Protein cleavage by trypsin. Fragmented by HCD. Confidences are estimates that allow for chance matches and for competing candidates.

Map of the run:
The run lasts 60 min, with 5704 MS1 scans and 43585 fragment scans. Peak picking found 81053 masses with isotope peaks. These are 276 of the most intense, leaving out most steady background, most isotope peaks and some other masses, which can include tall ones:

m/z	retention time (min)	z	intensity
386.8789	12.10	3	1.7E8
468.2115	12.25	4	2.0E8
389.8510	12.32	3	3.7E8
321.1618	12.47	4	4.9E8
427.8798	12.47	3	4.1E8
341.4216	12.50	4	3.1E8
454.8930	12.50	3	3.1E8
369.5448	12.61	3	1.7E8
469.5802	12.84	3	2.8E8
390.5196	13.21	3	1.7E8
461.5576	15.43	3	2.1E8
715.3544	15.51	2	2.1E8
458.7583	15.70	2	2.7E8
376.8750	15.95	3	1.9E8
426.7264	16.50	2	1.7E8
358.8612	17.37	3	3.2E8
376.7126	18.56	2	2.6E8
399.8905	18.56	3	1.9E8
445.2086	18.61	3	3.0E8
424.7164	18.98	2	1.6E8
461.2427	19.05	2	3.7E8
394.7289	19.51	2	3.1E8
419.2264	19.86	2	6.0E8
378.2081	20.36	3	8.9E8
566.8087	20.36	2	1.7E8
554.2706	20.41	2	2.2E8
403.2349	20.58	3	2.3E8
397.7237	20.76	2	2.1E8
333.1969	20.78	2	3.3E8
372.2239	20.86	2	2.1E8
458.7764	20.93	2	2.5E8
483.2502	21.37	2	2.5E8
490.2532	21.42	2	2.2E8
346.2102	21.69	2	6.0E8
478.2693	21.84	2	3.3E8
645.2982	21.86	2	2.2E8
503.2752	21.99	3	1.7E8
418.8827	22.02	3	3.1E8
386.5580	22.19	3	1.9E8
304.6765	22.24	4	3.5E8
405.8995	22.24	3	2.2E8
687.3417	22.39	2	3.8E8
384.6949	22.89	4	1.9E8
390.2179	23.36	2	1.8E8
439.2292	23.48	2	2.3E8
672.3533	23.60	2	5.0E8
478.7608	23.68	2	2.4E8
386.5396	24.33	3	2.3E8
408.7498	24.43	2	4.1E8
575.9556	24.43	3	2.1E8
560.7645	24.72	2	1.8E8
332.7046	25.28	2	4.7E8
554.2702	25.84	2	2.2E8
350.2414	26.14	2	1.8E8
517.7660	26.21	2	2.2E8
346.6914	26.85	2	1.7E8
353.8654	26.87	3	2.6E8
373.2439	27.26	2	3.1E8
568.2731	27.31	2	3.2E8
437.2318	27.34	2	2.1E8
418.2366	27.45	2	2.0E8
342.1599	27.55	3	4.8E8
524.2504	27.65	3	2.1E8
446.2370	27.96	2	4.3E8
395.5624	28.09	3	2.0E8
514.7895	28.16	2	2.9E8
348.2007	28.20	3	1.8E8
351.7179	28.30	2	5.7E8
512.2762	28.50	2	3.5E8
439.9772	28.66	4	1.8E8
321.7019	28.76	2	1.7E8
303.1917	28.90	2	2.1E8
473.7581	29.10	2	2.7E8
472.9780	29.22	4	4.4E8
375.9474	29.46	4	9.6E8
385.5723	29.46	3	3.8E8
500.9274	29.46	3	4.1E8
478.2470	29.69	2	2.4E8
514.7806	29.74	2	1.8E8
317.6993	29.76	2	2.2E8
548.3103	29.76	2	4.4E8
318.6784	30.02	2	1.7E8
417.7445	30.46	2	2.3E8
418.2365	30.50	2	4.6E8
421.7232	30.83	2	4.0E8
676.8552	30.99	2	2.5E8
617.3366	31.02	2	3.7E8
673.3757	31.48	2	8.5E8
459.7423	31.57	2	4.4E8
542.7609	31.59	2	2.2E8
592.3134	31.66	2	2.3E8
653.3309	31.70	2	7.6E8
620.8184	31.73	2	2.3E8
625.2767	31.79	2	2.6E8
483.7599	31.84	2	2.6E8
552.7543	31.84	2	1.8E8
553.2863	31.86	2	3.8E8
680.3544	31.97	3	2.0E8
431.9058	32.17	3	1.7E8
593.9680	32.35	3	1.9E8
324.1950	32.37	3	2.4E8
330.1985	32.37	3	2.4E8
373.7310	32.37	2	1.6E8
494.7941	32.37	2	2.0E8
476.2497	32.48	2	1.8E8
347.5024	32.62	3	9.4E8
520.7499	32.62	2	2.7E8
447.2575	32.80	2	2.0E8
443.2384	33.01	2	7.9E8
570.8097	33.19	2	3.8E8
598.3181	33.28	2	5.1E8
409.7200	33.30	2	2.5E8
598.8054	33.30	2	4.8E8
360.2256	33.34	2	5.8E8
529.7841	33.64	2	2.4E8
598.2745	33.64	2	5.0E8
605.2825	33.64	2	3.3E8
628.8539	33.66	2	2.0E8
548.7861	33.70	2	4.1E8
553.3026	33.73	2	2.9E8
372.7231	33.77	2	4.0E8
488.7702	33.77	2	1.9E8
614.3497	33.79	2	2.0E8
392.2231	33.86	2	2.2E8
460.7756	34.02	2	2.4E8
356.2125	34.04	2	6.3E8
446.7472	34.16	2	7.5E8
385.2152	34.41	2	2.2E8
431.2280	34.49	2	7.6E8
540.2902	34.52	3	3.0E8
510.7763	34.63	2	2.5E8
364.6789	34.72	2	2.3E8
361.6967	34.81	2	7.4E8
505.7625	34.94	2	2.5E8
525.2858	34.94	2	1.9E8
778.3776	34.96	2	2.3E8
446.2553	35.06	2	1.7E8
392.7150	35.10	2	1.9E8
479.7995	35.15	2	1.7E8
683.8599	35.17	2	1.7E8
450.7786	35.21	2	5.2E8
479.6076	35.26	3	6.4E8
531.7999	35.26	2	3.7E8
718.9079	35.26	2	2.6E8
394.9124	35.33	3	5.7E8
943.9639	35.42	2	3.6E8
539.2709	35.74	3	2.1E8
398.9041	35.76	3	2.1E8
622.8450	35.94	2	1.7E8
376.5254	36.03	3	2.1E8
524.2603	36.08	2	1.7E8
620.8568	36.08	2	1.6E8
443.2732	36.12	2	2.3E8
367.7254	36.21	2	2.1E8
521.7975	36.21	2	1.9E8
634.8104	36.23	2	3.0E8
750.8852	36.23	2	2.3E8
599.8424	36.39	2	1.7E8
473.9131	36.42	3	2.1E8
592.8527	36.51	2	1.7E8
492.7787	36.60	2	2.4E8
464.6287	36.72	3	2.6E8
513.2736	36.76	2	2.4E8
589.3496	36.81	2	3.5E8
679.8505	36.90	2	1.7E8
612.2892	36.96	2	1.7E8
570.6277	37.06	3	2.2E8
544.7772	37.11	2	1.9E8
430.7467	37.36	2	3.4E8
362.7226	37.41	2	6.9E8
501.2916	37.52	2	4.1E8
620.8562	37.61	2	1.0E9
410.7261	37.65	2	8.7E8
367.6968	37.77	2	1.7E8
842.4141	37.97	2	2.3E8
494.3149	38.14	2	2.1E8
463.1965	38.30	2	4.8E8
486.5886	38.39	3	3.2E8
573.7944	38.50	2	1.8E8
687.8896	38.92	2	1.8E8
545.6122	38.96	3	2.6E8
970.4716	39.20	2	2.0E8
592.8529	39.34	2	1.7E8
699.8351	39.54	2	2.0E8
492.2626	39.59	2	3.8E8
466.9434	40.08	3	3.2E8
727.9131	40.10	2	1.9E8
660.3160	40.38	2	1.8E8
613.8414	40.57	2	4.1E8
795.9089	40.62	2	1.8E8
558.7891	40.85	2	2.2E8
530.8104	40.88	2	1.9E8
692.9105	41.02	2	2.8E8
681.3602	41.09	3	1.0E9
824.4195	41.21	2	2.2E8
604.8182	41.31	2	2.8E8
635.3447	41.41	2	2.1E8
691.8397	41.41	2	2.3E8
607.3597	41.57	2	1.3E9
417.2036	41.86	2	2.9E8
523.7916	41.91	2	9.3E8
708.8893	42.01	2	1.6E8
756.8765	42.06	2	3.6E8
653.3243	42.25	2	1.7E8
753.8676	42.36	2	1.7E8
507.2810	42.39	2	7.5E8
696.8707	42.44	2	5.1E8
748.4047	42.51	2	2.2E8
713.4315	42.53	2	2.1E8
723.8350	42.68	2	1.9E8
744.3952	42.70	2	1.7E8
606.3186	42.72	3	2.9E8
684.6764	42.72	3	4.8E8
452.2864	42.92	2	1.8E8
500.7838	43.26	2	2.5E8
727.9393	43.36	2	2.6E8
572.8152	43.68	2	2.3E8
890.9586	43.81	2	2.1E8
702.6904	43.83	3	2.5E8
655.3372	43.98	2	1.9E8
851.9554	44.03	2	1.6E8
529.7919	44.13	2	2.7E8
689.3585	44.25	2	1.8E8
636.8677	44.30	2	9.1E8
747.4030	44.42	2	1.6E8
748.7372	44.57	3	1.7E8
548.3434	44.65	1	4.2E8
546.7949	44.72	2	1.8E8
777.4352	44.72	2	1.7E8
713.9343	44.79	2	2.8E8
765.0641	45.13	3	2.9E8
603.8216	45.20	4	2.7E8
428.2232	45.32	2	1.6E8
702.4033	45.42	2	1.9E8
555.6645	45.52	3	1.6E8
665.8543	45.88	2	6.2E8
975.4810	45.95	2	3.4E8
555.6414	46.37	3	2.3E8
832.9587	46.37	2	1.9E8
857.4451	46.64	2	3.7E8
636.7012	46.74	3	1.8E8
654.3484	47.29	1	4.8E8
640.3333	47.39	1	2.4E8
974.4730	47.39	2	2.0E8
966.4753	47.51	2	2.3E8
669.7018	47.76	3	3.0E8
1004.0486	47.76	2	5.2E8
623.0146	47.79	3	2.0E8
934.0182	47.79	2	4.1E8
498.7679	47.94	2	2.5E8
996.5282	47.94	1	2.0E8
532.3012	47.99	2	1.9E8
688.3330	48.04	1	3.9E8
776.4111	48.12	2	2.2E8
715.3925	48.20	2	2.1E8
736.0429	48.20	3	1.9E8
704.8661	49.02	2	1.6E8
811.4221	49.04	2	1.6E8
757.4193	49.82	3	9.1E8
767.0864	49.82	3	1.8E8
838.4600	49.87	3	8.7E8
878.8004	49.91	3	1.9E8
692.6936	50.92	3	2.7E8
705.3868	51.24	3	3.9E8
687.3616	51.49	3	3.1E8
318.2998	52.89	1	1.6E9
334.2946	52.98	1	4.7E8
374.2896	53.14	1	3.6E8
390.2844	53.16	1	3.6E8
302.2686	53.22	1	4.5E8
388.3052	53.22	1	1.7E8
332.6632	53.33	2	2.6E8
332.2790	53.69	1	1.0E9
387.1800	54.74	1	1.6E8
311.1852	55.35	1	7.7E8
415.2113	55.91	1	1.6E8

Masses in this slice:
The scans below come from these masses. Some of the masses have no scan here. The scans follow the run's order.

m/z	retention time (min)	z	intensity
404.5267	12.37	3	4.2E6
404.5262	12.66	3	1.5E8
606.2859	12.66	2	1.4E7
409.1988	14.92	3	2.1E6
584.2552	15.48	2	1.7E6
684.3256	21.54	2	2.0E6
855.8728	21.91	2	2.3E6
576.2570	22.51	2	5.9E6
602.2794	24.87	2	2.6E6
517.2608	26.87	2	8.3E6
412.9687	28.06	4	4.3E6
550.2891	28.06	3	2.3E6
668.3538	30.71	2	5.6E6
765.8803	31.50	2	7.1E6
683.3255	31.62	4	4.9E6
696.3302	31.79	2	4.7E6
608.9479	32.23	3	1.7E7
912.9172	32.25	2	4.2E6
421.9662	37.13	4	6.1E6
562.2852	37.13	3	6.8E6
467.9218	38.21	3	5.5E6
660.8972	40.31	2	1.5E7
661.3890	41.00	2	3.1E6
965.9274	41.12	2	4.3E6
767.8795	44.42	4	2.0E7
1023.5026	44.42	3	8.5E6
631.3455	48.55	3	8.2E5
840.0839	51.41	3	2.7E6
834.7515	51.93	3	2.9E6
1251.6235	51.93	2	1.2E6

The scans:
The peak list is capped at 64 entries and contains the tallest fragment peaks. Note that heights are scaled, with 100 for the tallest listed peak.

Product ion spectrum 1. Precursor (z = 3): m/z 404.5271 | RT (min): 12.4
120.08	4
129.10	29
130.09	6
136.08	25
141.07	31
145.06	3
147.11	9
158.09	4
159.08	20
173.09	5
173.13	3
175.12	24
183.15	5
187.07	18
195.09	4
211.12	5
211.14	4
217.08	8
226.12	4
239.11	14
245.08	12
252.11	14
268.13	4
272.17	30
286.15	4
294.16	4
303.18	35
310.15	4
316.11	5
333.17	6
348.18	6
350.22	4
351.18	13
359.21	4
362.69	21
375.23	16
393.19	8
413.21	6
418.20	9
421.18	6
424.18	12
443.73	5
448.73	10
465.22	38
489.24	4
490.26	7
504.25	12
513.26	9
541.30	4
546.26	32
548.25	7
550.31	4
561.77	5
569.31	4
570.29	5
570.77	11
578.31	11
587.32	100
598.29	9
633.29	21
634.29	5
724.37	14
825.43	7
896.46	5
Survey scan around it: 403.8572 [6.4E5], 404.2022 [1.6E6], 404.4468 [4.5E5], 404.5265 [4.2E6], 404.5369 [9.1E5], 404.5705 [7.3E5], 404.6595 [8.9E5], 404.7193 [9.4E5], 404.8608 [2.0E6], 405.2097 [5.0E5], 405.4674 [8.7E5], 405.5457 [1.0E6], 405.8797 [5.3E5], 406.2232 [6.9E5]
Peptide matches: {"ADEATHPDSLR": "99%"}
Annotated peaks: 175.12 -> y1, 375.23 -> y3, 490.26 -> y4, 587.32 -> y5, 294.16 -> y5++, 724.37 -> y6, 362.69 -> y6++, 825.43 -> y7, 413.21 -> y7++, 896.46 -> y8, 448.73 -> y8++, 570.77 -> y10++, 187.07 -> b2, 316.11 -> b3, 158.09 -> y1-NH3, 570.29 -> y5-NH3, 504.25 -> y9-H2O++, 561.77 -> y10-H2O++, 159.08 -> a2, 310.15 -> internal ATH

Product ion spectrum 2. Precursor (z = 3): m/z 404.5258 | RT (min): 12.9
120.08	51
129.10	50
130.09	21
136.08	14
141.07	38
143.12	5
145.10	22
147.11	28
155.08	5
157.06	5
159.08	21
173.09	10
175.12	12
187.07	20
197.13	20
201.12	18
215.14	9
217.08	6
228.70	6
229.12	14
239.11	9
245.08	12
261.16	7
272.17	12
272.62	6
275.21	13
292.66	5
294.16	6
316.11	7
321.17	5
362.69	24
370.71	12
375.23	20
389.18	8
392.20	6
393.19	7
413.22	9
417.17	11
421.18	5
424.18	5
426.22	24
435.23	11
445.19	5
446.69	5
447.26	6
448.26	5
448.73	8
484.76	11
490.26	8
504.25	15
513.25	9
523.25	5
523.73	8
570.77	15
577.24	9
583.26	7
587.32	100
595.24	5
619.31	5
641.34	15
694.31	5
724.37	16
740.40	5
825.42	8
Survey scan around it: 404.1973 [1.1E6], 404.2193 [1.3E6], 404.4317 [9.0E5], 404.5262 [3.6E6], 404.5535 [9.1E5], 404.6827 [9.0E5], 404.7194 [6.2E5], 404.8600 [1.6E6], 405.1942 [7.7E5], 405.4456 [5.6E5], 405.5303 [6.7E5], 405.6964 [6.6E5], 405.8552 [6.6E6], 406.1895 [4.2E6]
The same precursor as scan 1. The peaks in common include that scan's y5, y5++, y6, y6++, y7, y7++, y8++ and y10++.
Peptide matches: {"ADEATHPDSLR": "99%"}
Annotated peaks: 175.12 -> y1, 375.23 -> y3, 490.26 -> y4, 587.32 -> y5, 294.16 -> y5++, 724.37 -> y6, 362.69 -> y6++, 825.42 -> y7, 413.22 -> y7++, 448.73 -> y8++, 513.25 -> y9++, 570.77 -> y10++, 187.07 -> b2, 316.11 -> b3, 504.25 -> y9-H2O++, 159.08 -> a2

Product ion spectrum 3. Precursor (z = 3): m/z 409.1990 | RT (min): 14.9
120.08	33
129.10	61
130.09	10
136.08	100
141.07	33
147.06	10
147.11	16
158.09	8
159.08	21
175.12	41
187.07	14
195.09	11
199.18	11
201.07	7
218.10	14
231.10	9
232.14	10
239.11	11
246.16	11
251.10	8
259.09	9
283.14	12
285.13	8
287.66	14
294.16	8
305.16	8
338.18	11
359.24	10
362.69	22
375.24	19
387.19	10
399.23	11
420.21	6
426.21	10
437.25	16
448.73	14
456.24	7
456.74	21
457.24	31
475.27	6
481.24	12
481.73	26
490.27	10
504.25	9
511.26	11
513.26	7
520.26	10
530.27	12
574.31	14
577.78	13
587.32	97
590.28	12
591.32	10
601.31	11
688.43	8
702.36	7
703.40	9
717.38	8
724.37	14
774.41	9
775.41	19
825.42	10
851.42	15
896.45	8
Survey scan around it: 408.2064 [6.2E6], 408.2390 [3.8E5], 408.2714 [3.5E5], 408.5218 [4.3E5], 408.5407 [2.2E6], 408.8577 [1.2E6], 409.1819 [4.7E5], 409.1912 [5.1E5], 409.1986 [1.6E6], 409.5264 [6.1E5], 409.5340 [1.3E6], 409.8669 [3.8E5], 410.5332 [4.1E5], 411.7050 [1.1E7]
Relative to scan 1, this peptide measures about 14.02 Da heavier. The peaks in common include scan 1's y4, y5, y5++, y6, y6++, y7, y8 and y8++. Moved by the same mass, divided by the ion's charge: that scan's y10++ to 577.78.
Peptide matches: {"ADE(me)ATHPDSLR": "85%", "other": "15%"}
Annotated peaks: 175.12 -> y1, 375.24 -> y3, 490.27 -> y4, 587.32 -> y5, 294.16 -> y5++, 724.37 -> y6, 362.69 -> y6++, 825.42 -> y7, 896.45 -> y8, 448.73 -> y8++, 520.26 -> y9++, 577.78 -> y10++, 187.07 -> b2, 158.09 -> y1-NH3, 511.26 -> y9-H2O++, 159.08 -> a2

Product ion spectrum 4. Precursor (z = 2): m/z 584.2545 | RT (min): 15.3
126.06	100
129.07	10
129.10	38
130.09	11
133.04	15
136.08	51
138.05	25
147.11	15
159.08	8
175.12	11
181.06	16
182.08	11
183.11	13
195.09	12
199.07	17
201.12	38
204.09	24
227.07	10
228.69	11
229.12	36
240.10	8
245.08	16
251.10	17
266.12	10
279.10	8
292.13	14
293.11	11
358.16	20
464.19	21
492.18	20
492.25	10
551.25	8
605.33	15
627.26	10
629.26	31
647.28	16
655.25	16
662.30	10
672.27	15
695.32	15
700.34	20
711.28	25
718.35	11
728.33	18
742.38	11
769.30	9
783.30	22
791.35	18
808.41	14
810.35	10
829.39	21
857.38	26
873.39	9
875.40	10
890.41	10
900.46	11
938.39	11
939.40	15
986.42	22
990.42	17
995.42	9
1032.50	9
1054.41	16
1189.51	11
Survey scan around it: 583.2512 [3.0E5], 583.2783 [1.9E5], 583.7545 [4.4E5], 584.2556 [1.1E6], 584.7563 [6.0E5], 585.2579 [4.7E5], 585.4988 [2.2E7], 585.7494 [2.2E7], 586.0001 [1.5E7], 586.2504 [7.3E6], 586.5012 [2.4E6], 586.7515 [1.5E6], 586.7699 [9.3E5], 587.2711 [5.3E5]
Peptide matches: {"IDEVC(cam)ADM(ox)AK": "99%"}
Annotated peaks: 147.11 -> y1, 551.25 -> y5, 711.28 -> y6, 810.35 -> y7, 939.40 -> y8, 1054.41 -> y9, 229.12 -> b2, 358.16 -> b3, 129.10 -> y1-H2O, 130.09 -> y1-NH3, 647.28 -> y6-CH4SO, 875.40 -> y8-CH4SO, 990.42 -> y9-CH4SO, 201.12 -> a2, 133.04 -> immonium C(cam)

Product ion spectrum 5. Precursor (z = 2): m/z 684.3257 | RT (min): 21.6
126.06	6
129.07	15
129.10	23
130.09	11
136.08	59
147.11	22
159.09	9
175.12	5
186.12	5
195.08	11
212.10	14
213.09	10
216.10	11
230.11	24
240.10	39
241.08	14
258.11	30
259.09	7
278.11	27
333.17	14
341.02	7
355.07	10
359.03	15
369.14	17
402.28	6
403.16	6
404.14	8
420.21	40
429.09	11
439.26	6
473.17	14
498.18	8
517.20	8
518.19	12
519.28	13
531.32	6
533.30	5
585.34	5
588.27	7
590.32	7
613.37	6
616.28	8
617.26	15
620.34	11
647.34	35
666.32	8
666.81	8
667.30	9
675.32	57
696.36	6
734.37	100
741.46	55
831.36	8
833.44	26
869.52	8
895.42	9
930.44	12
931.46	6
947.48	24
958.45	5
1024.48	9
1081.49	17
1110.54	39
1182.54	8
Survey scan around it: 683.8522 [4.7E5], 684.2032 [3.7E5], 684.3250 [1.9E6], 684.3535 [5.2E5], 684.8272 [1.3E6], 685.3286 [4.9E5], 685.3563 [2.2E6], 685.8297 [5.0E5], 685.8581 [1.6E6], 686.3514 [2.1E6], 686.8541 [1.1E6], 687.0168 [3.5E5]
Peptide matches: {"QEYNVSGAVSGEK": "99%"}
Annotated peaks: 147.11 -> y1, 333.17 -> y3, 420.21 -> y4, 519.28 -> y5, 590.32 -> y6, 647.34 -> y7, 734.37 -> y8, 833.44 -> y9, 947.48 -> y10, 1110.54 -> y11, 258.11 -> b2, 129.10 -> y1-H2O, 130.09 -> y1-NH3, 240.10 -> b2-H2O, 241.08 -> b2-NH3, 403.16 -> b3-H2O, 404.14 -> b3-NH3, 517.20 -> b4-H2O, 518.19 -> b4-NH3, 616.28 -> b5-H2O, 617.26 -> b5-NH3, 831.36 -> b8-H2O, 230.11 -> a2, 675.32 -> p-H2O++, 129.07 -> internal GA, 216.10 -> internal SGA, 278.11 -> internal YN, 136.08 -> immonium Y

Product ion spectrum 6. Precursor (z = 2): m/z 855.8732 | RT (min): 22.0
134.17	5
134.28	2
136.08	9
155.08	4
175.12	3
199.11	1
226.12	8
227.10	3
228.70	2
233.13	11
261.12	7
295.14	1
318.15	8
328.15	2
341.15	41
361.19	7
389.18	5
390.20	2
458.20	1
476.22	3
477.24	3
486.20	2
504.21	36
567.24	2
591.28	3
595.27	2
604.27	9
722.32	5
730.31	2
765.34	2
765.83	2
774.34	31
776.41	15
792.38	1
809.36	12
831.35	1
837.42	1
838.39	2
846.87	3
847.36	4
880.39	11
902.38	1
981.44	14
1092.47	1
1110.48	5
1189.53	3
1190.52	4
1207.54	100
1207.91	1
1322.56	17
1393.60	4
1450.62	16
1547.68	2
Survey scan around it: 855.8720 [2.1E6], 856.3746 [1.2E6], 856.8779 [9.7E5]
Peptide matches: {"YPGADPETASMNSGASR": "99%"}
Annotated peaks: 175.12 -> y1, 477.24 -> y5, 591.28 -> y6, 722.32 -> y7, 809.36 -> y8, 880.39 -> y9, 981.44 -> y10, 1110.48 -> y11, 1207.54 -> y12, 604.27 -> y12++, 1322.56 -> y13, 1393.60 -> y14, 1450.62 -> y15, 1547.68 -> y16, 774.34 -> y16++, 261.12 -> b2, 318.15 -> b3, 389.18 -> b4, 504.21 -> b5, 730.31 -> b7, 831.35 -> b8, 902.38 -> b9, 1092.47 -> y11-H2O, 1189.53 -> y12-H2O, 1190.52 -> y12-NH3, 595.27 -> y12-H2O++, 765.34 -> y16-H2O++, 765.83 -> y16-NH3++, 486.20 -> b5-H2O, 233.13 -> a2, 361.19 -> a4, 476.22 -> a5, 846.87 -> p-H2O++, 847.36 -> p-NH3++, 155.08 -> internal PG, 199.11 -> internal PE-CO, 226.12 -> internal PGA, 227.10 -> internal PE, 328.15 -> internal PET, 341.15 -> internal PGAD, 567.24 -> internal PGADPE, 136.08 -> immonium Y

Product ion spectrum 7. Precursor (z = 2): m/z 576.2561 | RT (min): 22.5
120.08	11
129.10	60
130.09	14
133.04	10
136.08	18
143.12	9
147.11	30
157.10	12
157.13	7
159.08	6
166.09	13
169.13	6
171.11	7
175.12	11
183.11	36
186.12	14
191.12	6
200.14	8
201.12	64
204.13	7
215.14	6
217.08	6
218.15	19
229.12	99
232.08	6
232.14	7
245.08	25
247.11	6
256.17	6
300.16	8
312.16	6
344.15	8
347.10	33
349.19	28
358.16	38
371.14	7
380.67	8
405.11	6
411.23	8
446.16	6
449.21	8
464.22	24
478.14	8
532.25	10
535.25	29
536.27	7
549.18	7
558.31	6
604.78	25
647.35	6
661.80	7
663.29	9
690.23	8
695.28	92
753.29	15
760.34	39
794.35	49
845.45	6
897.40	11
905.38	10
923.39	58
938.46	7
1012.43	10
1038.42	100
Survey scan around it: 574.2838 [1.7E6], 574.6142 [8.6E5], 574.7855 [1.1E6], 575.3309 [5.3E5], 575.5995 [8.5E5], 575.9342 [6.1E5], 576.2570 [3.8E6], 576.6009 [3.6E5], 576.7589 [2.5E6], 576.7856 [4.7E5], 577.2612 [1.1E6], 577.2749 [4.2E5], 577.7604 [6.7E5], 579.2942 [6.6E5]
Against scan 4, this peptide measures about 16.00 Da lighter. Shared peaks include scan 4's b2, b3 and y1. Moved by the same mass: scan 4's y5 to 535.25, y6 to 695.28, y7 to 794.35, y8 to 923.39, y9 to 1038.42.
Peptide matches: {"IDEVC(cam)ADMAK": "99%"}
Annotated peaks: 147.11 -> y1, 218.15 -> y2, 349.19 -> y3, 464.22 -> y4, 535.25 -> y5, 695.28 -> y6, 794.35 -> y7, 923.39 -> y8, 1038.42 -> y9, 229.12 -> b2, 358.16 -> b3, 129.10 -> y1-H2O, 130.09 -> y1-NH3, 200.14 -> y2-H2O, 905.38 -> y8-H2O, 201.12 -> a2, 232.08 -> internal C(cam)A, 245.08 -> internal DE, 344.15 -> internal DEV, 347.10 -> internal C(cam)AD, 478.14 -> internal C(cam)ADM, 133.04 -> immonium C(cam)

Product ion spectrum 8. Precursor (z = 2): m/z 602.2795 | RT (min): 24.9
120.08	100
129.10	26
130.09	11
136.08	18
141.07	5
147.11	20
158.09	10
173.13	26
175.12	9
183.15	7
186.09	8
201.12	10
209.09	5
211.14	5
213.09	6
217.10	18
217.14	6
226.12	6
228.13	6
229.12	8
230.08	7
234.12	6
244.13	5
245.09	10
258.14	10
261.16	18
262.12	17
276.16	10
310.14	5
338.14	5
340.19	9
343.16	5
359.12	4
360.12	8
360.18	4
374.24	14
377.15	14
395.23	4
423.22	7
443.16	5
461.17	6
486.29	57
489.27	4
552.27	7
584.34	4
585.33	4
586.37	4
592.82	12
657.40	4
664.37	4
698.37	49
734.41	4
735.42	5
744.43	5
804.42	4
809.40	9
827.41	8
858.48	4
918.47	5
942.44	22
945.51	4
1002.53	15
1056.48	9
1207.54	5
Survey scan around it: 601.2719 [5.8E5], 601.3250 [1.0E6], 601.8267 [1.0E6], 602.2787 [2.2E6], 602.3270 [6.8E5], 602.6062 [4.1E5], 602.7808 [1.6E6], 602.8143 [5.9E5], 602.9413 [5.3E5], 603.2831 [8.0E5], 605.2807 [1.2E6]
Peptide matches: {"FNDEPDPIEK": "99%"}
Annotated peaks: 147.11 -> y1, 276.16 -> y2, 486.29 -> y4, 698.37 -> y6, 827.41 -> y7, 942.44 -> y8, 1056.48 -> y9, 262.12 -> b2, 377.15 -> b3, 129.10 -> y1-H2O, 130.09 -> y1-NH3, 258.14 -> y2-H2O, 809.40 -> y7-H2O, 245.09 -> b2-NH3, 360.12 -> b3-NH3, 234.12 -> a2, 183.15 -> internal PI-CO, 211.14 -> internal PI, 213.09 -> internal PD, 230.08 -> internal ND, 310.14 -> internal PDP, 340.19 -> internal PIE, 423.22 -> internal PDPI, 552.27 -> internal PDPIE, 120.08 -> immonium F

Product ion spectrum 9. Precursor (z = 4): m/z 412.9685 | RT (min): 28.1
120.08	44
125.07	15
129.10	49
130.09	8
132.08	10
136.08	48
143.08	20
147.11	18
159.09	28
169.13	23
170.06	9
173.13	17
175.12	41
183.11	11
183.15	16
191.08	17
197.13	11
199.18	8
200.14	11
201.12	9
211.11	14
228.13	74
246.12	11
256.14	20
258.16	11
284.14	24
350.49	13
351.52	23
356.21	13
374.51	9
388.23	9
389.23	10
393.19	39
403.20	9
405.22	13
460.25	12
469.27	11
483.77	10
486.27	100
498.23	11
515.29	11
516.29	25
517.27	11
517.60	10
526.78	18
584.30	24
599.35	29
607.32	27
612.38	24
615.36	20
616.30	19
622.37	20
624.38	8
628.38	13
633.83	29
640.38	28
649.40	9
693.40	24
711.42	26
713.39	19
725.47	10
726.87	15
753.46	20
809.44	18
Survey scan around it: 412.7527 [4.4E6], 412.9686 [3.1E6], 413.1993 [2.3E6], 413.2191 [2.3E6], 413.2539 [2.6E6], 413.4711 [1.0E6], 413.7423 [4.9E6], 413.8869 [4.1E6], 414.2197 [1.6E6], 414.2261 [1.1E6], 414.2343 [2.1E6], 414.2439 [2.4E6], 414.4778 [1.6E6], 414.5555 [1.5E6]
Peptide matches: {"VPWVDDKGHVQVNR": "99%"}
Annotated peaks: 175.12 -> y1, 388.23 -> y3, 516.29 -> y4, 615.36 -> y5, 809.44 -> y7, 405.22 -> y7++, 469.27 -> y8++, 526.78 -> y9++, 351.52 -> y9+++, 584.30 -> y10++, 633.83 -> y11++, 726.87 -> y12++, 517.27 -> y13+++, 197.13 -> b2, 169.13 -> a2, 159.09 -> immonium W

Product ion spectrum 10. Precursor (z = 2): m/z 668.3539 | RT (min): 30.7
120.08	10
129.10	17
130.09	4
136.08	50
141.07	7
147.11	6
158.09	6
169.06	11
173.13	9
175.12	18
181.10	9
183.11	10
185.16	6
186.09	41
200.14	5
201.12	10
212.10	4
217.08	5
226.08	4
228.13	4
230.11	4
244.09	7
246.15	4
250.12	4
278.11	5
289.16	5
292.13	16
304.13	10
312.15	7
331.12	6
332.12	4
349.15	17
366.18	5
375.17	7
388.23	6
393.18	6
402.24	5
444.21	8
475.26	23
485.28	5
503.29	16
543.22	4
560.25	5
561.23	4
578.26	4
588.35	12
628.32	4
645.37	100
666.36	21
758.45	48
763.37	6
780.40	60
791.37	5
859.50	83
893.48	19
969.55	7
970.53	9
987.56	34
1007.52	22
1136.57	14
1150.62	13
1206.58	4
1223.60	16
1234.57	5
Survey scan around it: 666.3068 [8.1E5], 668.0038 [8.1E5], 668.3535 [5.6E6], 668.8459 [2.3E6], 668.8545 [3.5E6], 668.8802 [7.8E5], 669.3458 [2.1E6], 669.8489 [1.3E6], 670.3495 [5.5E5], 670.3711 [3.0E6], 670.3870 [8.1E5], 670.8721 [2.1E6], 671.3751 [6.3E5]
Peptide matches: {"ANYQTIGLSAAAR": "99%"}
Annotated peaks: 175.12 -> y1, 246.15 -> y2, 388.23 -> y4, 475.26 -> y5, 588.35 -> y6, 645.37 -> y7, 758.45 -> y8, 859.50 -> y9, 987.56 -> y10, 1150.62 -> y11, 186.09 -> b2, 349.15 -> b3, 578.26 -> b5, 969.55 -> y10-H2O, 970.53 -> y10-NH3, 485.28 -> y10-H2O++, 169.06 -> b2-NH3, 332.12 -> b3-NH3, 560.25 -> b5-H2O, 561.23 -> b5-NH3, 158.09 -> a2, 173.13 -> internal LS-CO, 183.11 -> internal LS-H2O, 201.12 -> internal LS, 212.10 -> internal QT-H2O, 230.11 -> internal QT, 250.12 -> internal NY-CO, 278.11 -> internal NY, 292.13 -> internal YQ, 375.17 -> internal YQT-H2O, 393.18 -> internal YQT, 136.08 -> immonium Y

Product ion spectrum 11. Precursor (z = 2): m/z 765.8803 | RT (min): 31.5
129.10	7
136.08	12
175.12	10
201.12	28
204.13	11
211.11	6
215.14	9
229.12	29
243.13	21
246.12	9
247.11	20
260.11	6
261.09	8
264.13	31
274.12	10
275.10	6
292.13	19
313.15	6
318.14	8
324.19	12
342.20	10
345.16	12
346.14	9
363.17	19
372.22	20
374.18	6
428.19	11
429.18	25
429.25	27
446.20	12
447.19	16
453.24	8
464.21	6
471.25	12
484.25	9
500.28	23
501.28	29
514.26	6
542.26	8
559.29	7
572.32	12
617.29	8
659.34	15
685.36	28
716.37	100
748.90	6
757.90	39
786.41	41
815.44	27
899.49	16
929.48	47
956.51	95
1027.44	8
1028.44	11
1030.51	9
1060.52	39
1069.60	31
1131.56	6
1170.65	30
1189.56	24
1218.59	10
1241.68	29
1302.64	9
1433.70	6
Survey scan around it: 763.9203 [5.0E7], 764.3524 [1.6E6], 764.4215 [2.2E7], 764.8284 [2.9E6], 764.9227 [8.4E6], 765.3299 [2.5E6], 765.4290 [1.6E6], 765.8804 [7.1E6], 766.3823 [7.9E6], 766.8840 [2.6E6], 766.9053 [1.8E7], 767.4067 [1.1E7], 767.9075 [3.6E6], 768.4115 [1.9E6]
Peptide matches: {"EVLEMNVGSAPQTR": "99%"}
Annotated peaks: 175.12 -> y1, 501.28 -> y4, 572.32 -> y5, 659.34 -> y6, 716.37 -> y7, 815.44 -> y8, 929.48 -> y9, 1060.52 -> y10, 1189.56 -> y11, 1302.64 -> y12, 229.12 -> b2, 342.20 -> b3, 471.25 -> b4, 484.25 -> y4-NH3, 211.11 -> b2-H2O, 324.19 -> b3-H2O, 453.24 -> b4-H2O, 201.12 -> a2, 313.15 -> internal GSAP, 345.16 -> internal MNV

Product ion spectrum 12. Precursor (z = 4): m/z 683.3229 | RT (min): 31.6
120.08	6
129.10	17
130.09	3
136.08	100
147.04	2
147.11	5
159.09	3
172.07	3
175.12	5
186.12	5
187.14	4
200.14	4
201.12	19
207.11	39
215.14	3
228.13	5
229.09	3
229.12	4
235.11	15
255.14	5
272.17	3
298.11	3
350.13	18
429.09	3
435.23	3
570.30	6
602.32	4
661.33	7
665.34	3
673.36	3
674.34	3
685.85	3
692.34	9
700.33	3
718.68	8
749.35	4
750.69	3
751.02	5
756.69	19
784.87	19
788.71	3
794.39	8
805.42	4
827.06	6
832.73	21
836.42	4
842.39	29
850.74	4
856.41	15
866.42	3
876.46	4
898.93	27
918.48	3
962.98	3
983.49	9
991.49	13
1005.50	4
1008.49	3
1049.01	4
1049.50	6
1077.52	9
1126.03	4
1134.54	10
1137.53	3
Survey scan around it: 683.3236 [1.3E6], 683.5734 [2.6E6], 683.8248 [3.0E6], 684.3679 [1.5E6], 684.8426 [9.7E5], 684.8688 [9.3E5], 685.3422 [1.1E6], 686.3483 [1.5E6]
Peptide matches: {"YADINGDGKIDAENDRFYAGSSVPR": "99%"}
Annotated peaks: 175.12 -> y1, 272.17 -> y2, 186.12 -> y3++, 602.32 -> y6, 673.36 -> y7, 836.42 -> y8, 983.49 -> y9, 570.30 -> y10++, 749.35 -> y13++, 784.87 -> y14++, 842.39 -> y15++, 898.93 -> y16++, 962.98 -> y17++, 991.49 -> y18++, 661.33 -> y18+++, 1049.01 -> y19++, 1077.52 -> y20++, 718.68 -> y20+++, 1134.54 -> y21++, 756.69 -> y21+++, 794.39 -> y22+++, 832.73 -> y23+++, 856.41 -> y24+++, 235.11 -> b2, 350.13 -> b3, 255.14 -> y2-NH3, 1126.03 -> y21-NH3++, 207.11 -> a2, 172.07 -> internal NG, 200.14 -> internal IN-CO, 201.12 -> internal DI-CO, 228.13 -> internal IN, 229.12 -> internal DI, 120.08 -> immonium F, 136.08 -> immonium Y, 1049.50 -> y19++ isotope

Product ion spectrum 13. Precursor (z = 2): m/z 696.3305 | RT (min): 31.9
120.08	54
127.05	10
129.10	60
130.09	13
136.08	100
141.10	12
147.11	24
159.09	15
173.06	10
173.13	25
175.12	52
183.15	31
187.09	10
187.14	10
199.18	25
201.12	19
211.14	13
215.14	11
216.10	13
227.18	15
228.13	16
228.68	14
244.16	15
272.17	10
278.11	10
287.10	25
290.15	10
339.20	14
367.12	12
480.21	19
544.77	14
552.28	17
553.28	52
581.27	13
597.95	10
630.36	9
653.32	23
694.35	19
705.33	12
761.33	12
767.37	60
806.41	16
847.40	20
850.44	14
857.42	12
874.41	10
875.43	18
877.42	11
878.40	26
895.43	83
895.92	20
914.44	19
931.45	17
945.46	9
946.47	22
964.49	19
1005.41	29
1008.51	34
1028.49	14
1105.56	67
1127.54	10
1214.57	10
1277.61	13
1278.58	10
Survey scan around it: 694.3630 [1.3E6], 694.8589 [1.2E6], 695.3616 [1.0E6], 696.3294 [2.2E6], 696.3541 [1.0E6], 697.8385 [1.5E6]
Peptide matches: {"N(deam)GNPLQNTYVDR": "90%", "NGN(deam)PLQNTYVDR": "5%"}
The fragments leave the site open.
Annotated peaks, taking the likeliest candidate: 175.12 -> y1, 290.15 -> y2, 552.28 -> y4, 653.32 -> y5, 767.37 -> y6, 895.43 -> y7, 1008.51 -> y8, 1105.56 -> y9, 553.28 -> y9++, 173.06 -> b2, 287.10 -> b3, 877.42 -> y7-H2O, 878.40 -> y7-NH3, 544.77 -> y9-NH3++, 367.12 -> b4-NH3, 480.21 -> b5-NH3, 183.15 -> internal PL-CO, 211.14 -> internal PL, 216.10 -> internal NT, 339.20 -> internal PLQ, 136.08 -> immonium Y

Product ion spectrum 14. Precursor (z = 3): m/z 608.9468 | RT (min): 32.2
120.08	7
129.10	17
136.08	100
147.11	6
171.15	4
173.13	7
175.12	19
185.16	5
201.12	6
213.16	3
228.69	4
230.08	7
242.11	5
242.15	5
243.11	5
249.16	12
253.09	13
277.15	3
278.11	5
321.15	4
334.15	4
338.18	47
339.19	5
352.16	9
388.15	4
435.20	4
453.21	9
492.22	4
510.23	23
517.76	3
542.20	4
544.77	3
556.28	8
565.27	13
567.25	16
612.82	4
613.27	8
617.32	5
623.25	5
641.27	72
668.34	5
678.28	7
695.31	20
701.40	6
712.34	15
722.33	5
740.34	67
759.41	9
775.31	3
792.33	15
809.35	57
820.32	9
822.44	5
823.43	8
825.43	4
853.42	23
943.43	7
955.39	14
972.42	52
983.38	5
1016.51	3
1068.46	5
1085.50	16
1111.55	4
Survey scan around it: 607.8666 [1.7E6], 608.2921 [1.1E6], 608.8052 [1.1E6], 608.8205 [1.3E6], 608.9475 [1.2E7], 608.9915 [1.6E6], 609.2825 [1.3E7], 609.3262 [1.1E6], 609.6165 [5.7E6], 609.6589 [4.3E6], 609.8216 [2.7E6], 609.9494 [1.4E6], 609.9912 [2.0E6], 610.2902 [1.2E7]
Peptide matches: {"HDVTGMVLYNQNDYR": "99%"}
Annotated peaks: 175.12 -> y1, 338.18 -> y2, 567.25 -> y4, 695.31 -> y5, 809.35 -> y6, 972.42 -> y7, 1085.50 -> y8, 253.09 -> b2, 352.16 -> b3, 453.21 -> b4, 510.23 -> b5, 641.27 -> b6, 740.34 -> b7, 853.42 -> b8, 321.15 -> y2-NH3, 678.28 -> y5-NH3, 792.33 -> y6-NH3, 955.39 -> y7-NH3, 1068.46 -> y8-NH3, 334.15 -> b3-H2O, 435.20 -> b4-H2O, 492.22 -> b5-H2O, 623.25 -> b6-H2O, 722.33 -> b7-H2O, 613.27 -> a6, 712.34 -> a7, 825.43 -> a8, 173.13 -> internal VT-CO, 185.16 -> internal VL-CO, 201.12 -> internal VT, 213.16 -> internal VL, 230.08 -> internal ND, 243.11 -> internal NQ, 249.16 -> internal LY-CO, 277.15 -> internal LY, 278.11 -> internal YN, 136.08 -> immonium Y

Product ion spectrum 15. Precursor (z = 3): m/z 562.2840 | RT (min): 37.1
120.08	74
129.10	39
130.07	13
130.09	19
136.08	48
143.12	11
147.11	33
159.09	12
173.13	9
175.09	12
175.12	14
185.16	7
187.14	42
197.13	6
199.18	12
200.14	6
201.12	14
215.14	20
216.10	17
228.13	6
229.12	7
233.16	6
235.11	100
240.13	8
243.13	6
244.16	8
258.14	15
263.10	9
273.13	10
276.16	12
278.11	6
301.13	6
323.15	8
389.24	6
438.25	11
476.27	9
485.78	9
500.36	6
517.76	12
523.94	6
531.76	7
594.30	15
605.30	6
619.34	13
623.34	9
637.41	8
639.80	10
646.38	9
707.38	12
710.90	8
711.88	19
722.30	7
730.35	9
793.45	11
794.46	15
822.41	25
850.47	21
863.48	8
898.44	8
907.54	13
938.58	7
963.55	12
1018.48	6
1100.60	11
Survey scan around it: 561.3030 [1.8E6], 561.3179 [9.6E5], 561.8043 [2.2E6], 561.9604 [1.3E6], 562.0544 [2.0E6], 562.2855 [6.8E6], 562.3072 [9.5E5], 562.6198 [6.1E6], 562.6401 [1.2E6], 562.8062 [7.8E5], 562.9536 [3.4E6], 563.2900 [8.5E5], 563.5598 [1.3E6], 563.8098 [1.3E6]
Peptide matches: {"DFGQHHLGGLFSIEK": "99%"}
Annotated peaks: 147.11 -> y1, 276.16 -> y2, 389.24 -> y3, 476.27 -> y4, 623.34 -> y5, 793.45 -> y7, 850.47 -> y8, 963.55 -> y9, 1100.60 -> y10, 619.34 -> y11++, 711.88 -> y13++, 523.94 -> y14+++, 263.10 -> b2, 722.30 -> b6, 531.76 -> b10++, 605.30 -> b11++, 129.10 -> y1-H2O, 130.09 -> y1-NH3, 258.14 -> y2-H2O, 639.80 -> b12-H2O++, 235.11 -> a2, 173.13 -> internal SI-CO, 201.12 -> internal SI, 215.14 -> internal IE-CO, 228.13 -> internal LGG, 243.13 -> internal IE, 323.15 -> internal GQH, 120.08 -> immonium F

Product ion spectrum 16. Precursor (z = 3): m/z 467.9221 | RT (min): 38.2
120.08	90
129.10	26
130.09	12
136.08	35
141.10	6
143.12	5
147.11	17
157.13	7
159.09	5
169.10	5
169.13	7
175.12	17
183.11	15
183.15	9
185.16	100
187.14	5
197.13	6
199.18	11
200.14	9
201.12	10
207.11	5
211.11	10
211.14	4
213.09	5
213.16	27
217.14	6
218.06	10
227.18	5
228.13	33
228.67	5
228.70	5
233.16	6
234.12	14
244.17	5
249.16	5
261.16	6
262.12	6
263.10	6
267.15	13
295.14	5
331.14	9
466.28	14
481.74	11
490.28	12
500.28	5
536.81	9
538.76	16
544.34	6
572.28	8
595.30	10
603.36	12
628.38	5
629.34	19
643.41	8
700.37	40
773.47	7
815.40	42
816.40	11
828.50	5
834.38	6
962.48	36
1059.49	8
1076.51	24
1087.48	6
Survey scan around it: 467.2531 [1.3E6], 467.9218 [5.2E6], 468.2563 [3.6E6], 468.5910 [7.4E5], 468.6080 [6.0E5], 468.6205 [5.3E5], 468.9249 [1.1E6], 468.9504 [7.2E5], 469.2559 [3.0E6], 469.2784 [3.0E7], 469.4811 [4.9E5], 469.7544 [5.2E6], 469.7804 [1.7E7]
Peptide matches: {"LVLNFDAYYRK": "99%"}
Annotated peaks: 147.11 -> y1, 466.28 -> y3, 629.34 -> y4, 700.37 -> y5, 815.40 -> y6, 962.48 -> y7, 481.74 -> y7++, 1076.51 -> y8, 538.76 -> y8++, 595.30 -> y9++, 213.16 -> b2, 129.10 -> y1-H2O, 130.09 -> y1-NH3, 1059.49 -> y8-NH3, 185.16 -> a2, 200.14 -> internal LN-CO, 228.13 -> internal LN, 234.12 -> internal NF-CO, 262.12 -> internal NF, 263.10 -> internal FD, 120.08 -> immonium F, 136.08 -> immonium Y

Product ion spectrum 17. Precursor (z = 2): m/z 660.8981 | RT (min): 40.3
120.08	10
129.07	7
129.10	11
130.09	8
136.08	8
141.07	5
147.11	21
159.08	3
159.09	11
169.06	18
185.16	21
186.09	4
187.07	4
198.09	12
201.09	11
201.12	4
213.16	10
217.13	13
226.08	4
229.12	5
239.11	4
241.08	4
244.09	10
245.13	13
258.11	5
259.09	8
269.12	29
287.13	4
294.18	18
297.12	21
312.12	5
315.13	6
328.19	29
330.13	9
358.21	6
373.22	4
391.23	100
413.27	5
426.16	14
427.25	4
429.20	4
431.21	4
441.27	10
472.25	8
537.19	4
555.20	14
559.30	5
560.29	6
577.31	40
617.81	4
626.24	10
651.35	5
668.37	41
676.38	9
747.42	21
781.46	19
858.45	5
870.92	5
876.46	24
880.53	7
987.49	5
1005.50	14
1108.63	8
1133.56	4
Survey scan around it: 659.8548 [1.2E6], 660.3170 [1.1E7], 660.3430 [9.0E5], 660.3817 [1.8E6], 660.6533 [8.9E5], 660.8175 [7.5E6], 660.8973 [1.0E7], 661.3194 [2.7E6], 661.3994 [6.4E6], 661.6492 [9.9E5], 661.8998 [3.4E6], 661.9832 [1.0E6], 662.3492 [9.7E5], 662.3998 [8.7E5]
Peptide matches: {"LVDLVIPVNGPGK": "99%"}
Annotated peaks: 147.11 -> y1, 358.21 -> y4, 472.25 -> y5, 668.37 -> y7, 781.46 -> y8, 391.23 -> y8++, 880.53 -> y9, 1108.63 -> y11, 213.16 -> b2, 328.19 -> b3, 441.27 -> b4, 129.10 -> y1-H2O, 130.09 -> y1-NH3, 651.35 -> y7-NH3, 185.16 -> a2, 413.27 -> a4, 269.12 -> internal NGP, 427.25 -> internal VDLV

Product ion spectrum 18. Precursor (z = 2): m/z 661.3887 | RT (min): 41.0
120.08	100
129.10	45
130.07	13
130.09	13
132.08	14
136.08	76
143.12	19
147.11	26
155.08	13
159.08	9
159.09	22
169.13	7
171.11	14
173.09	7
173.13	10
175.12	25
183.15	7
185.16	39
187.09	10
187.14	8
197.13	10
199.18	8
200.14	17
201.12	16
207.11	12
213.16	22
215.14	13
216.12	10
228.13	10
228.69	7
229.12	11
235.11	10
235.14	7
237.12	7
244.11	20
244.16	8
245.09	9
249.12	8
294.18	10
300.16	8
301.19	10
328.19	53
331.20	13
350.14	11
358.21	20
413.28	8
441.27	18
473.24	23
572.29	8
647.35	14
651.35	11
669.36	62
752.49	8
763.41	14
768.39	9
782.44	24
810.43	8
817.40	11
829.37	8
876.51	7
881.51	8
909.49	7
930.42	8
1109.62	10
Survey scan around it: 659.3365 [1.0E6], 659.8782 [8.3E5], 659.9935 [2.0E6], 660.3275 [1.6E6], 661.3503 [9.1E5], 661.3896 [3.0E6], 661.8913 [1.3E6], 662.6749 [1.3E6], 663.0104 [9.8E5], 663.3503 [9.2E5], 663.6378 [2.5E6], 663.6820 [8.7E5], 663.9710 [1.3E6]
Compared with scan 17, the neutral mass is about 0.98 Da heavier. Shared peaks include that scan's b2, b3, b4, y1 and y4. Moved by the same mass: scan 17's y5 to 473.24, y7 to 669.36, y8 to 782.44, y9 to 881.51, y11 to 1109.62.
Peptide matches: {"LVDLVIPVN(deam)GPGK": "99%"}
Annotated peaks: 147.11 -> y1, 301.19 -> y3, 358.21 -> y4, 473.24 -> y5, 669.36 -> y7, 782.44 -> y8, 881.51 -> y9, 1109.62 -> y11, 213.16 -> b2, 328.19 -> b3, 441.27 -> b4, 129.10 -> y1-H2O, 130.09 -> y1-NH3, 185.16 -> a2

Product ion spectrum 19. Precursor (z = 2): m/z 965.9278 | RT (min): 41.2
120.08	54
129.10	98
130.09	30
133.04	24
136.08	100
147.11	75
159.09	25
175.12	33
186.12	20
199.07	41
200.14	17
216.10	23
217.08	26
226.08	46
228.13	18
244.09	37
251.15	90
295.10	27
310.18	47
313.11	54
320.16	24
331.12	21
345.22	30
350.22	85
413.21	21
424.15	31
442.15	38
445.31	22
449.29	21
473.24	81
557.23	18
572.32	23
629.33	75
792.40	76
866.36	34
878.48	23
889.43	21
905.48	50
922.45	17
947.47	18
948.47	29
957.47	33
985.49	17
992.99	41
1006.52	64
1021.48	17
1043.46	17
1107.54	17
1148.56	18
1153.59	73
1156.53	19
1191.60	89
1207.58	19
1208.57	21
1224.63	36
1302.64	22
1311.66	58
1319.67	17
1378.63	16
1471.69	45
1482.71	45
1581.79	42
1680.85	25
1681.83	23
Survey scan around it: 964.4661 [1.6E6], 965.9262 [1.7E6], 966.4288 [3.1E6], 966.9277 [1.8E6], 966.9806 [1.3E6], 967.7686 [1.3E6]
Peptide matches: {"ENSEC(cam)SAFTLYGVYYK": "99%"}
Annotated peaks: 147.11 -> y1, 310.18 -> y2, 473.24 -> y3, 572.32 -> y4, 629.33 -> y5, 792.40 -> y6, 905.48 -> y7, 1006.52 -> y8, 1153.59 -> y9, 1224.63 -> y10, 1311.66 -> y11, 1471.69 -> y12, 244.09 -> b2, 331.12 -> b3, 129.10 -> y1-H2O, 130.09 -> y1-NH3, 1207.58 -> y10-NH3, 226.08 -> b2-H2O, 313.11 -> b3-H2O, 442.15 -> b4-H2O, 216.10 -> a2, 199.07 -> internal SE-H2O, 217.08 -> internal SE, 320.16 -> internal AFT, 120.08 -> immonium F, 133.04 -> immonium C(cam), 136.08 -> immonium Y

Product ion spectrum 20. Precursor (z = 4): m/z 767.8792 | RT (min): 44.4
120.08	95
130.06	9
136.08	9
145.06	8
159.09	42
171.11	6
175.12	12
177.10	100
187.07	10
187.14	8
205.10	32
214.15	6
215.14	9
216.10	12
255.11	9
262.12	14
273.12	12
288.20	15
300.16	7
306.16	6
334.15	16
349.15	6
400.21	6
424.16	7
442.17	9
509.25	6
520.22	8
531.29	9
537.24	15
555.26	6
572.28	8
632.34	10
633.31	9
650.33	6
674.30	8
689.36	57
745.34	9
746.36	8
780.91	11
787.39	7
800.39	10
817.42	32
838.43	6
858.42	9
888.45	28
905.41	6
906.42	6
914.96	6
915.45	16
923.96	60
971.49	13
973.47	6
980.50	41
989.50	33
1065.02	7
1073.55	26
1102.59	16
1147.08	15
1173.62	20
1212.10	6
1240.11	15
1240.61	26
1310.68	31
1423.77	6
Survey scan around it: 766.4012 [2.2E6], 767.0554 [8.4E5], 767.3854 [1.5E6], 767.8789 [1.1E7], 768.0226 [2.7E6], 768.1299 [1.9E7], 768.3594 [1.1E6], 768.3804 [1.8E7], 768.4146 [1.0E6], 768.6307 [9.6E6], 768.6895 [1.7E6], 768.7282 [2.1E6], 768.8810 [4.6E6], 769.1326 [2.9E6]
Peptide matches: {"GFGSQLGEFWLGNDHIHALTAQGTNELR": "99%"}
Annotated peaks: 175.12 -> y1, 288.20 -> y2, 531.29 -> y4, 632.34 -> y5, 689.36 -> y6, 817.42 -> y7, 888.45 -> y8, 989.50 -> y9, 1102.59 -> y10, 1173.62 -> y11, 1310.68 -> y12, 1423.77 -> y13, 780.91 -> y14++, 838.43 -> y15++, 923.96 -> y17++, 980.50 -> y18++, 1073.55 -> y19++, 1147.08 -> y20++, 1240.11 -> y22++, 205.10 -> b2, 262.12 -> b3, 349.15 -> b4, 800.39 -> y7-NH3, 400.21 -> y7-H2O++, 971.49 -> y9-H2O, 914.96 -> y17-H2O++, 915.45 -> y17-NH3++, 1065.02 -> y19-NH3++, 572.28 -> b6-H2O, 905.41 -> b9-H2O, 177.10 -> a2, 145.06 -> internal GS, 171.11 -> internal LG, 187.07 -> internal GE, 187.14 -> internal LT-CO, 215.14 -> internal LT, 216.10 -> internal SQ, 255.11 -> internal GSQ-H2O, 273.12 -> internal GSQ, 300.16 -> internal LGE, 424.16 -> internal GNDH, 520.22 -> internal GEFW, 120.08 -> immonium F, 159.09 -> immonium W, 1240.61 -> y22++ isotope

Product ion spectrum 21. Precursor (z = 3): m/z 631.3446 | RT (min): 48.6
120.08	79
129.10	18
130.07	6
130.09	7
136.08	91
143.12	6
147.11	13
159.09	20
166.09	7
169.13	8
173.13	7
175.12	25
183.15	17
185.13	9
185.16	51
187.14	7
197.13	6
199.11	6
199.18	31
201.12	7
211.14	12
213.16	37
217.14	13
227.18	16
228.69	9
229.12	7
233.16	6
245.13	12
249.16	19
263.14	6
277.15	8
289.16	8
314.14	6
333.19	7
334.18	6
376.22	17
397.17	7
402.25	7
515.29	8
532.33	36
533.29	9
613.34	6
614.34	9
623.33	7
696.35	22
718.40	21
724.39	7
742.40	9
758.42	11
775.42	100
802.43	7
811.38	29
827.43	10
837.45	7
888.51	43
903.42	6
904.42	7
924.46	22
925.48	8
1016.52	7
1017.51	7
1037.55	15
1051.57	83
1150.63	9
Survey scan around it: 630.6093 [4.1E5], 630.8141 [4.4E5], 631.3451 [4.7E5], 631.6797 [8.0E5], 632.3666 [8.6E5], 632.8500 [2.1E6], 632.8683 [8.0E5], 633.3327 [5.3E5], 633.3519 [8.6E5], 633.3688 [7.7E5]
Peptide matches: {"IITPDTTILIDYMLNR": "99%"}
Annotated peaks: 175.12 -> y1, 289.16 -> y2, 402.25 -> y3, 533.29 -> y4, 696.35 -> y5, 811.38 -> y6, 924.46 -> y7, 1037.55 -> y8, 1150.63 -> y9, 227.18 -> b2, 742.40 -> b7, 724.39 -> b7-H2O, 199.18 -> a2, 314.14 -> internal TPD, 136.08 -> immonium Y

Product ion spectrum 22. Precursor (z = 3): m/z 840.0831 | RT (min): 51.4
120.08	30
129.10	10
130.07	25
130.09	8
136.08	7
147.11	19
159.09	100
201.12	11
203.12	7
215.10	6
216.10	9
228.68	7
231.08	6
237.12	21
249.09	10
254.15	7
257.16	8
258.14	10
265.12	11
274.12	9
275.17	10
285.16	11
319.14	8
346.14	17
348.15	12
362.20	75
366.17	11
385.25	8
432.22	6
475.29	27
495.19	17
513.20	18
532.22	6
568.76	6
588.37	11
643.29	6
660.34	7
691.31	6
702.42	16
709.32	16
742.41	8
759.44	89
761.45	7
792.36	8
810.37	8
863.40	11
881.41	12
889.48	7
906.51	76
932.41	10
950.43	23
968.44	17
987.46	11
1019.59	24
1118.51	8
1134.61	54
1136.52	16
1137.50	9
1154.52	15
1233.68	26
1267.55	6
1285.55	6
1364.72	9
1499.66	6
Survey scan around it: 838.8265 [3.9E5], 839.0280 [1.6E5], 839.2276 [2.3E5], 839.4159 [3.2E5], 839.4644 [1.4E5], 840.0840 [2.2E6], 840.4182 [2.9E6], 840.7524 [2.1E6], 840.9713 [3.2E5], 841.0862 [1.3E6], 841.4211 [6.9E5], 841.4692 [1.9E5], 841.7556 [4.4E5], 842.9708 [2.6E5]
Peptide matches: {"TYTM(ox)PVTASWMVDLFGNLLSQK": "99%"}
Annotated peaks: 147.11 -> y1, 275.17 -> y2, 362.20 -> y3, 475.29 -> y4, 588.37 -> y5, 702.42 -> y6, 759.44 -> y7, 906.51 -> y8, 1019.59 -> y9, 1134.61 -> y10, 1233.68 -> y11, 1364.72 -> y12, 265.12 -> b2, 366.17 -> b3, 513.20 -> b4, 709.32 -> b6, 810.37 -> b7, 881.41 -> b8, 968.44 -> b9, 1154.52 -> b10, 1285.55 -> b11, 1499.66 -> b13, 129.10 -> y1-H2O, 130.09 -> y1-NH3, 257.16 -> y2-H2O, 258.14 -> y2-NH3, 742.41 -> y7-NH3, 889.48 -> y8-NH3, 348.15 -> b3-H2O, 495.19 -> b4-H2O, 691.31 -> b6-H2O, 792.36 -> b7-H2O, 863.40 -> b8-H2O, 950.43 -> b9-H2O, 1136.52 -> b10-H2O, 1267.55 -> b11-H2O, 237.12 -> a2, 201.12 -> internal VT, 215.10 -> internal VD, 216.10 -> internal SQ, 231.08 -> internal TM(ox)-H2O, 249.09 -> internal TM(ox), 274.12 -> internal SW, 285.16 -> internal GNL, 319.14 -> internal FGN, 346.14 -> internal TM(ox)P, 432.22 -> internal LFGN, 532.22 -> internal WMVD, 120.08 -> immonium F, 136.08 -> immonium Y, 159.09 -> immonium W

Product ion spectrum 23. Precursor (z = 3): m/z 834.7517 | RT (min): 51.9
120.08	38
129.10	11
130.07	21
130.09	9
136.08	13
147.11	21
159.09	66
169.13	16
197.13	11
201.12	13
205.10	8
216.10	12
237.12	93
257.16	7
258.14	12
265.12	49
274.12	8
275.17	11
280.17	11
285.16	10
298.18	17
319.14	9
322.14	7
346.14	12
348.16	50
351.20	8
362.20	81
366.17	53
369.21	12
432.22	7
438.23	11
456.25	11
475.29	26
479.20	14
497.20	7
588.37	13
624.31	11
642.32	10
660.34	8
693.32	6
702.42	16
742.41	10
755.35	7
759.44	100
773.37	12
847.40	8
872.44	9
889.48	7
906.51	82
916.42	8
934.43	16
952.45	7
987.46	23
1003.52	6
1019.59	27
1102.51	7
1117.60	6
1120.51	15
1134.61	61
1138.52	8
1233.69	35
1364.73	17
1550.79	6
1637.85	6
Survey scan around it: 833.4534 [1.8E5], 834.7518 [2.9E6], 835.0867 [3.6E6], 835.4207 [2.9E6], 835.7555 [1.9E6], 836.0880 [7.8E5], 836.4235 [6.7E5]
Against scan 22, the neutral mass is about 15.99 Da lighter. The peaks in common include that scan's y5, y6, y7, y8, y9, y10, y11 and y12. Shifted by that mass: scan 22's b4 to 497.20, b6 to 693.32, b9 to 952.45, b10 to 1138.52.
Peptide matches: {"TYTMPVTASWMVDLFGNLLSQK": "99%"}
Annotated peaks: 147.11 -> y1, 275.17 -> y2, 362.20 -> y3, 475.29 -> y4, 588.37 -> y5, 702.42 -> y6, 759.44 -> y7, 906.51 -> y8, 1019.59 -> y9, 1134.61 -> y10, 1233.69 -> y11, 1364.73 -> y12, 1637.85 -> y14, 1003.52 -> y18++, 265.12 -> b2, 366.17 -> b3, 497.20 -> b4, 693.32 -> b6, 952.45 -> b9, 1138.52 -> b10, 129.10 -> y1-H2O, 130.09 -> y1-NH3, 257.16 -> y2-H2O, 258.14 -> y2-NH3, 742.41 -> y7-NH3, 889.48 -> y8-NH3, 1117.60 -> y10-NH3, 348.16 -> b3-H2O, 479.20 -> b4-H2O, 847.40 -> b8-H2O, 934.43 -> b9-H2O, 1120.51 -> b10-H2O, 237.12 -> a2, 169.13 -> internal PV-CO, 197.13 -> internal PV, 201.12 -> internal VT, 216.10 -> internal SQ, 274.12 -> internal SW, 280.17 -> internal PVT-H2O, 285.16 -> internal GNL, 298.18 -> internal PVT, 319.14 -> internal FGN, 346.14 -> internal MVD, 369.21 -> internal PVTA, 432.22 -> internal LFGN, 456.25 -> internal PVTAS, 642.32 -> internal PVTASW, 120.08 -> immonium F, 136.08 -> immonium Y, 159.09 -> immonium W

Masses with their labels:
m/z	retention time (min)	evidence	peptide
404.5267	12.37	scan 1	ADEATHPDSLR
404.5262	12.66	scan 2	ADEATHPDSLR
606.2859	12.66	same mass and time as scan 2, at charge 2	ADEATHPDSLR
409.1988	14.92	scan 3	ADE(me)ATHPDSLR
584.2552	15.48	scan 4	IDEVC(cam)ADM(ox)AK
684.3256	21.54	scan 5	QEYNVSGAVSGEK
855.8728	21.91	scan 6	YPGADPETASMNSGASR
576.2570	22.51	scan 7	IDEVC(cam)ADMAK
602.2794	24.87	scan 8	FNDEPDPIEK
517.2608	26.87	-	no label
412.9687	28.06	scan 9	VPWVDDKGHVQVNR
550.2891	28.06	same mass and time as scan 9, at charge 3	VPWVDDKGHVQVNR
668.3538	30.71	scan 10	ANYQTIGLSAAAR
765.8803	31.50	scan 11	EVLEMNVGSAPQTR
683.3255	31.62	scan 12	YADINGDGKIDAENDRFYAGSSVPR
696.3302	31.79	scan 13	N(deam)GNPLQNTYVDR (site uncertain)
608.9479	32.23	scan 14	HDVTGMVLYNQNDYR
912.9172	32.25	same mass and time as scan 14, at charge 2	HDVTGMVLYNQNDYR
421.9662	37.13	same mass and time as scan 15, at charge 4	DFGQHHLGGLFSIEK
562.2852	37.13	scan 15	DFGQHHLGGLFSIEK
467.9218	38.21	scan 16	LVLNFDAYYRK
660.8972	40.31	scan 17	LVDLVIPVNGPGK
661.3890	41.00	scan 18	LVDLVIPVN(deam)GPGK
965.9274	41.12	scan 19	ENSEC(cam)SAFTLYGVYYK
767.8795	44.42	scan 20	GFGSQLGEFWLGNDHIHALTAQGTNELR
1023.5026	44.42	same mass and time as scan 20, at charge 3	GFGSQLGEFWLGNDHIHALTAQGTNELR
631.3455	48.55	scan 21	IITPDTTILIDYMLNR
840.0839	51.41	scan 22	TYTM(ox)PVTASWMVDLFGNLLSQK
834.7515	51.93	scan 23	TYTMPVTASWMVDLFGNLLSQK
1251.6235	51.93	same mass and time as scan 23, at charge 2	TYTMPVTASWMVDLFGNLLSQK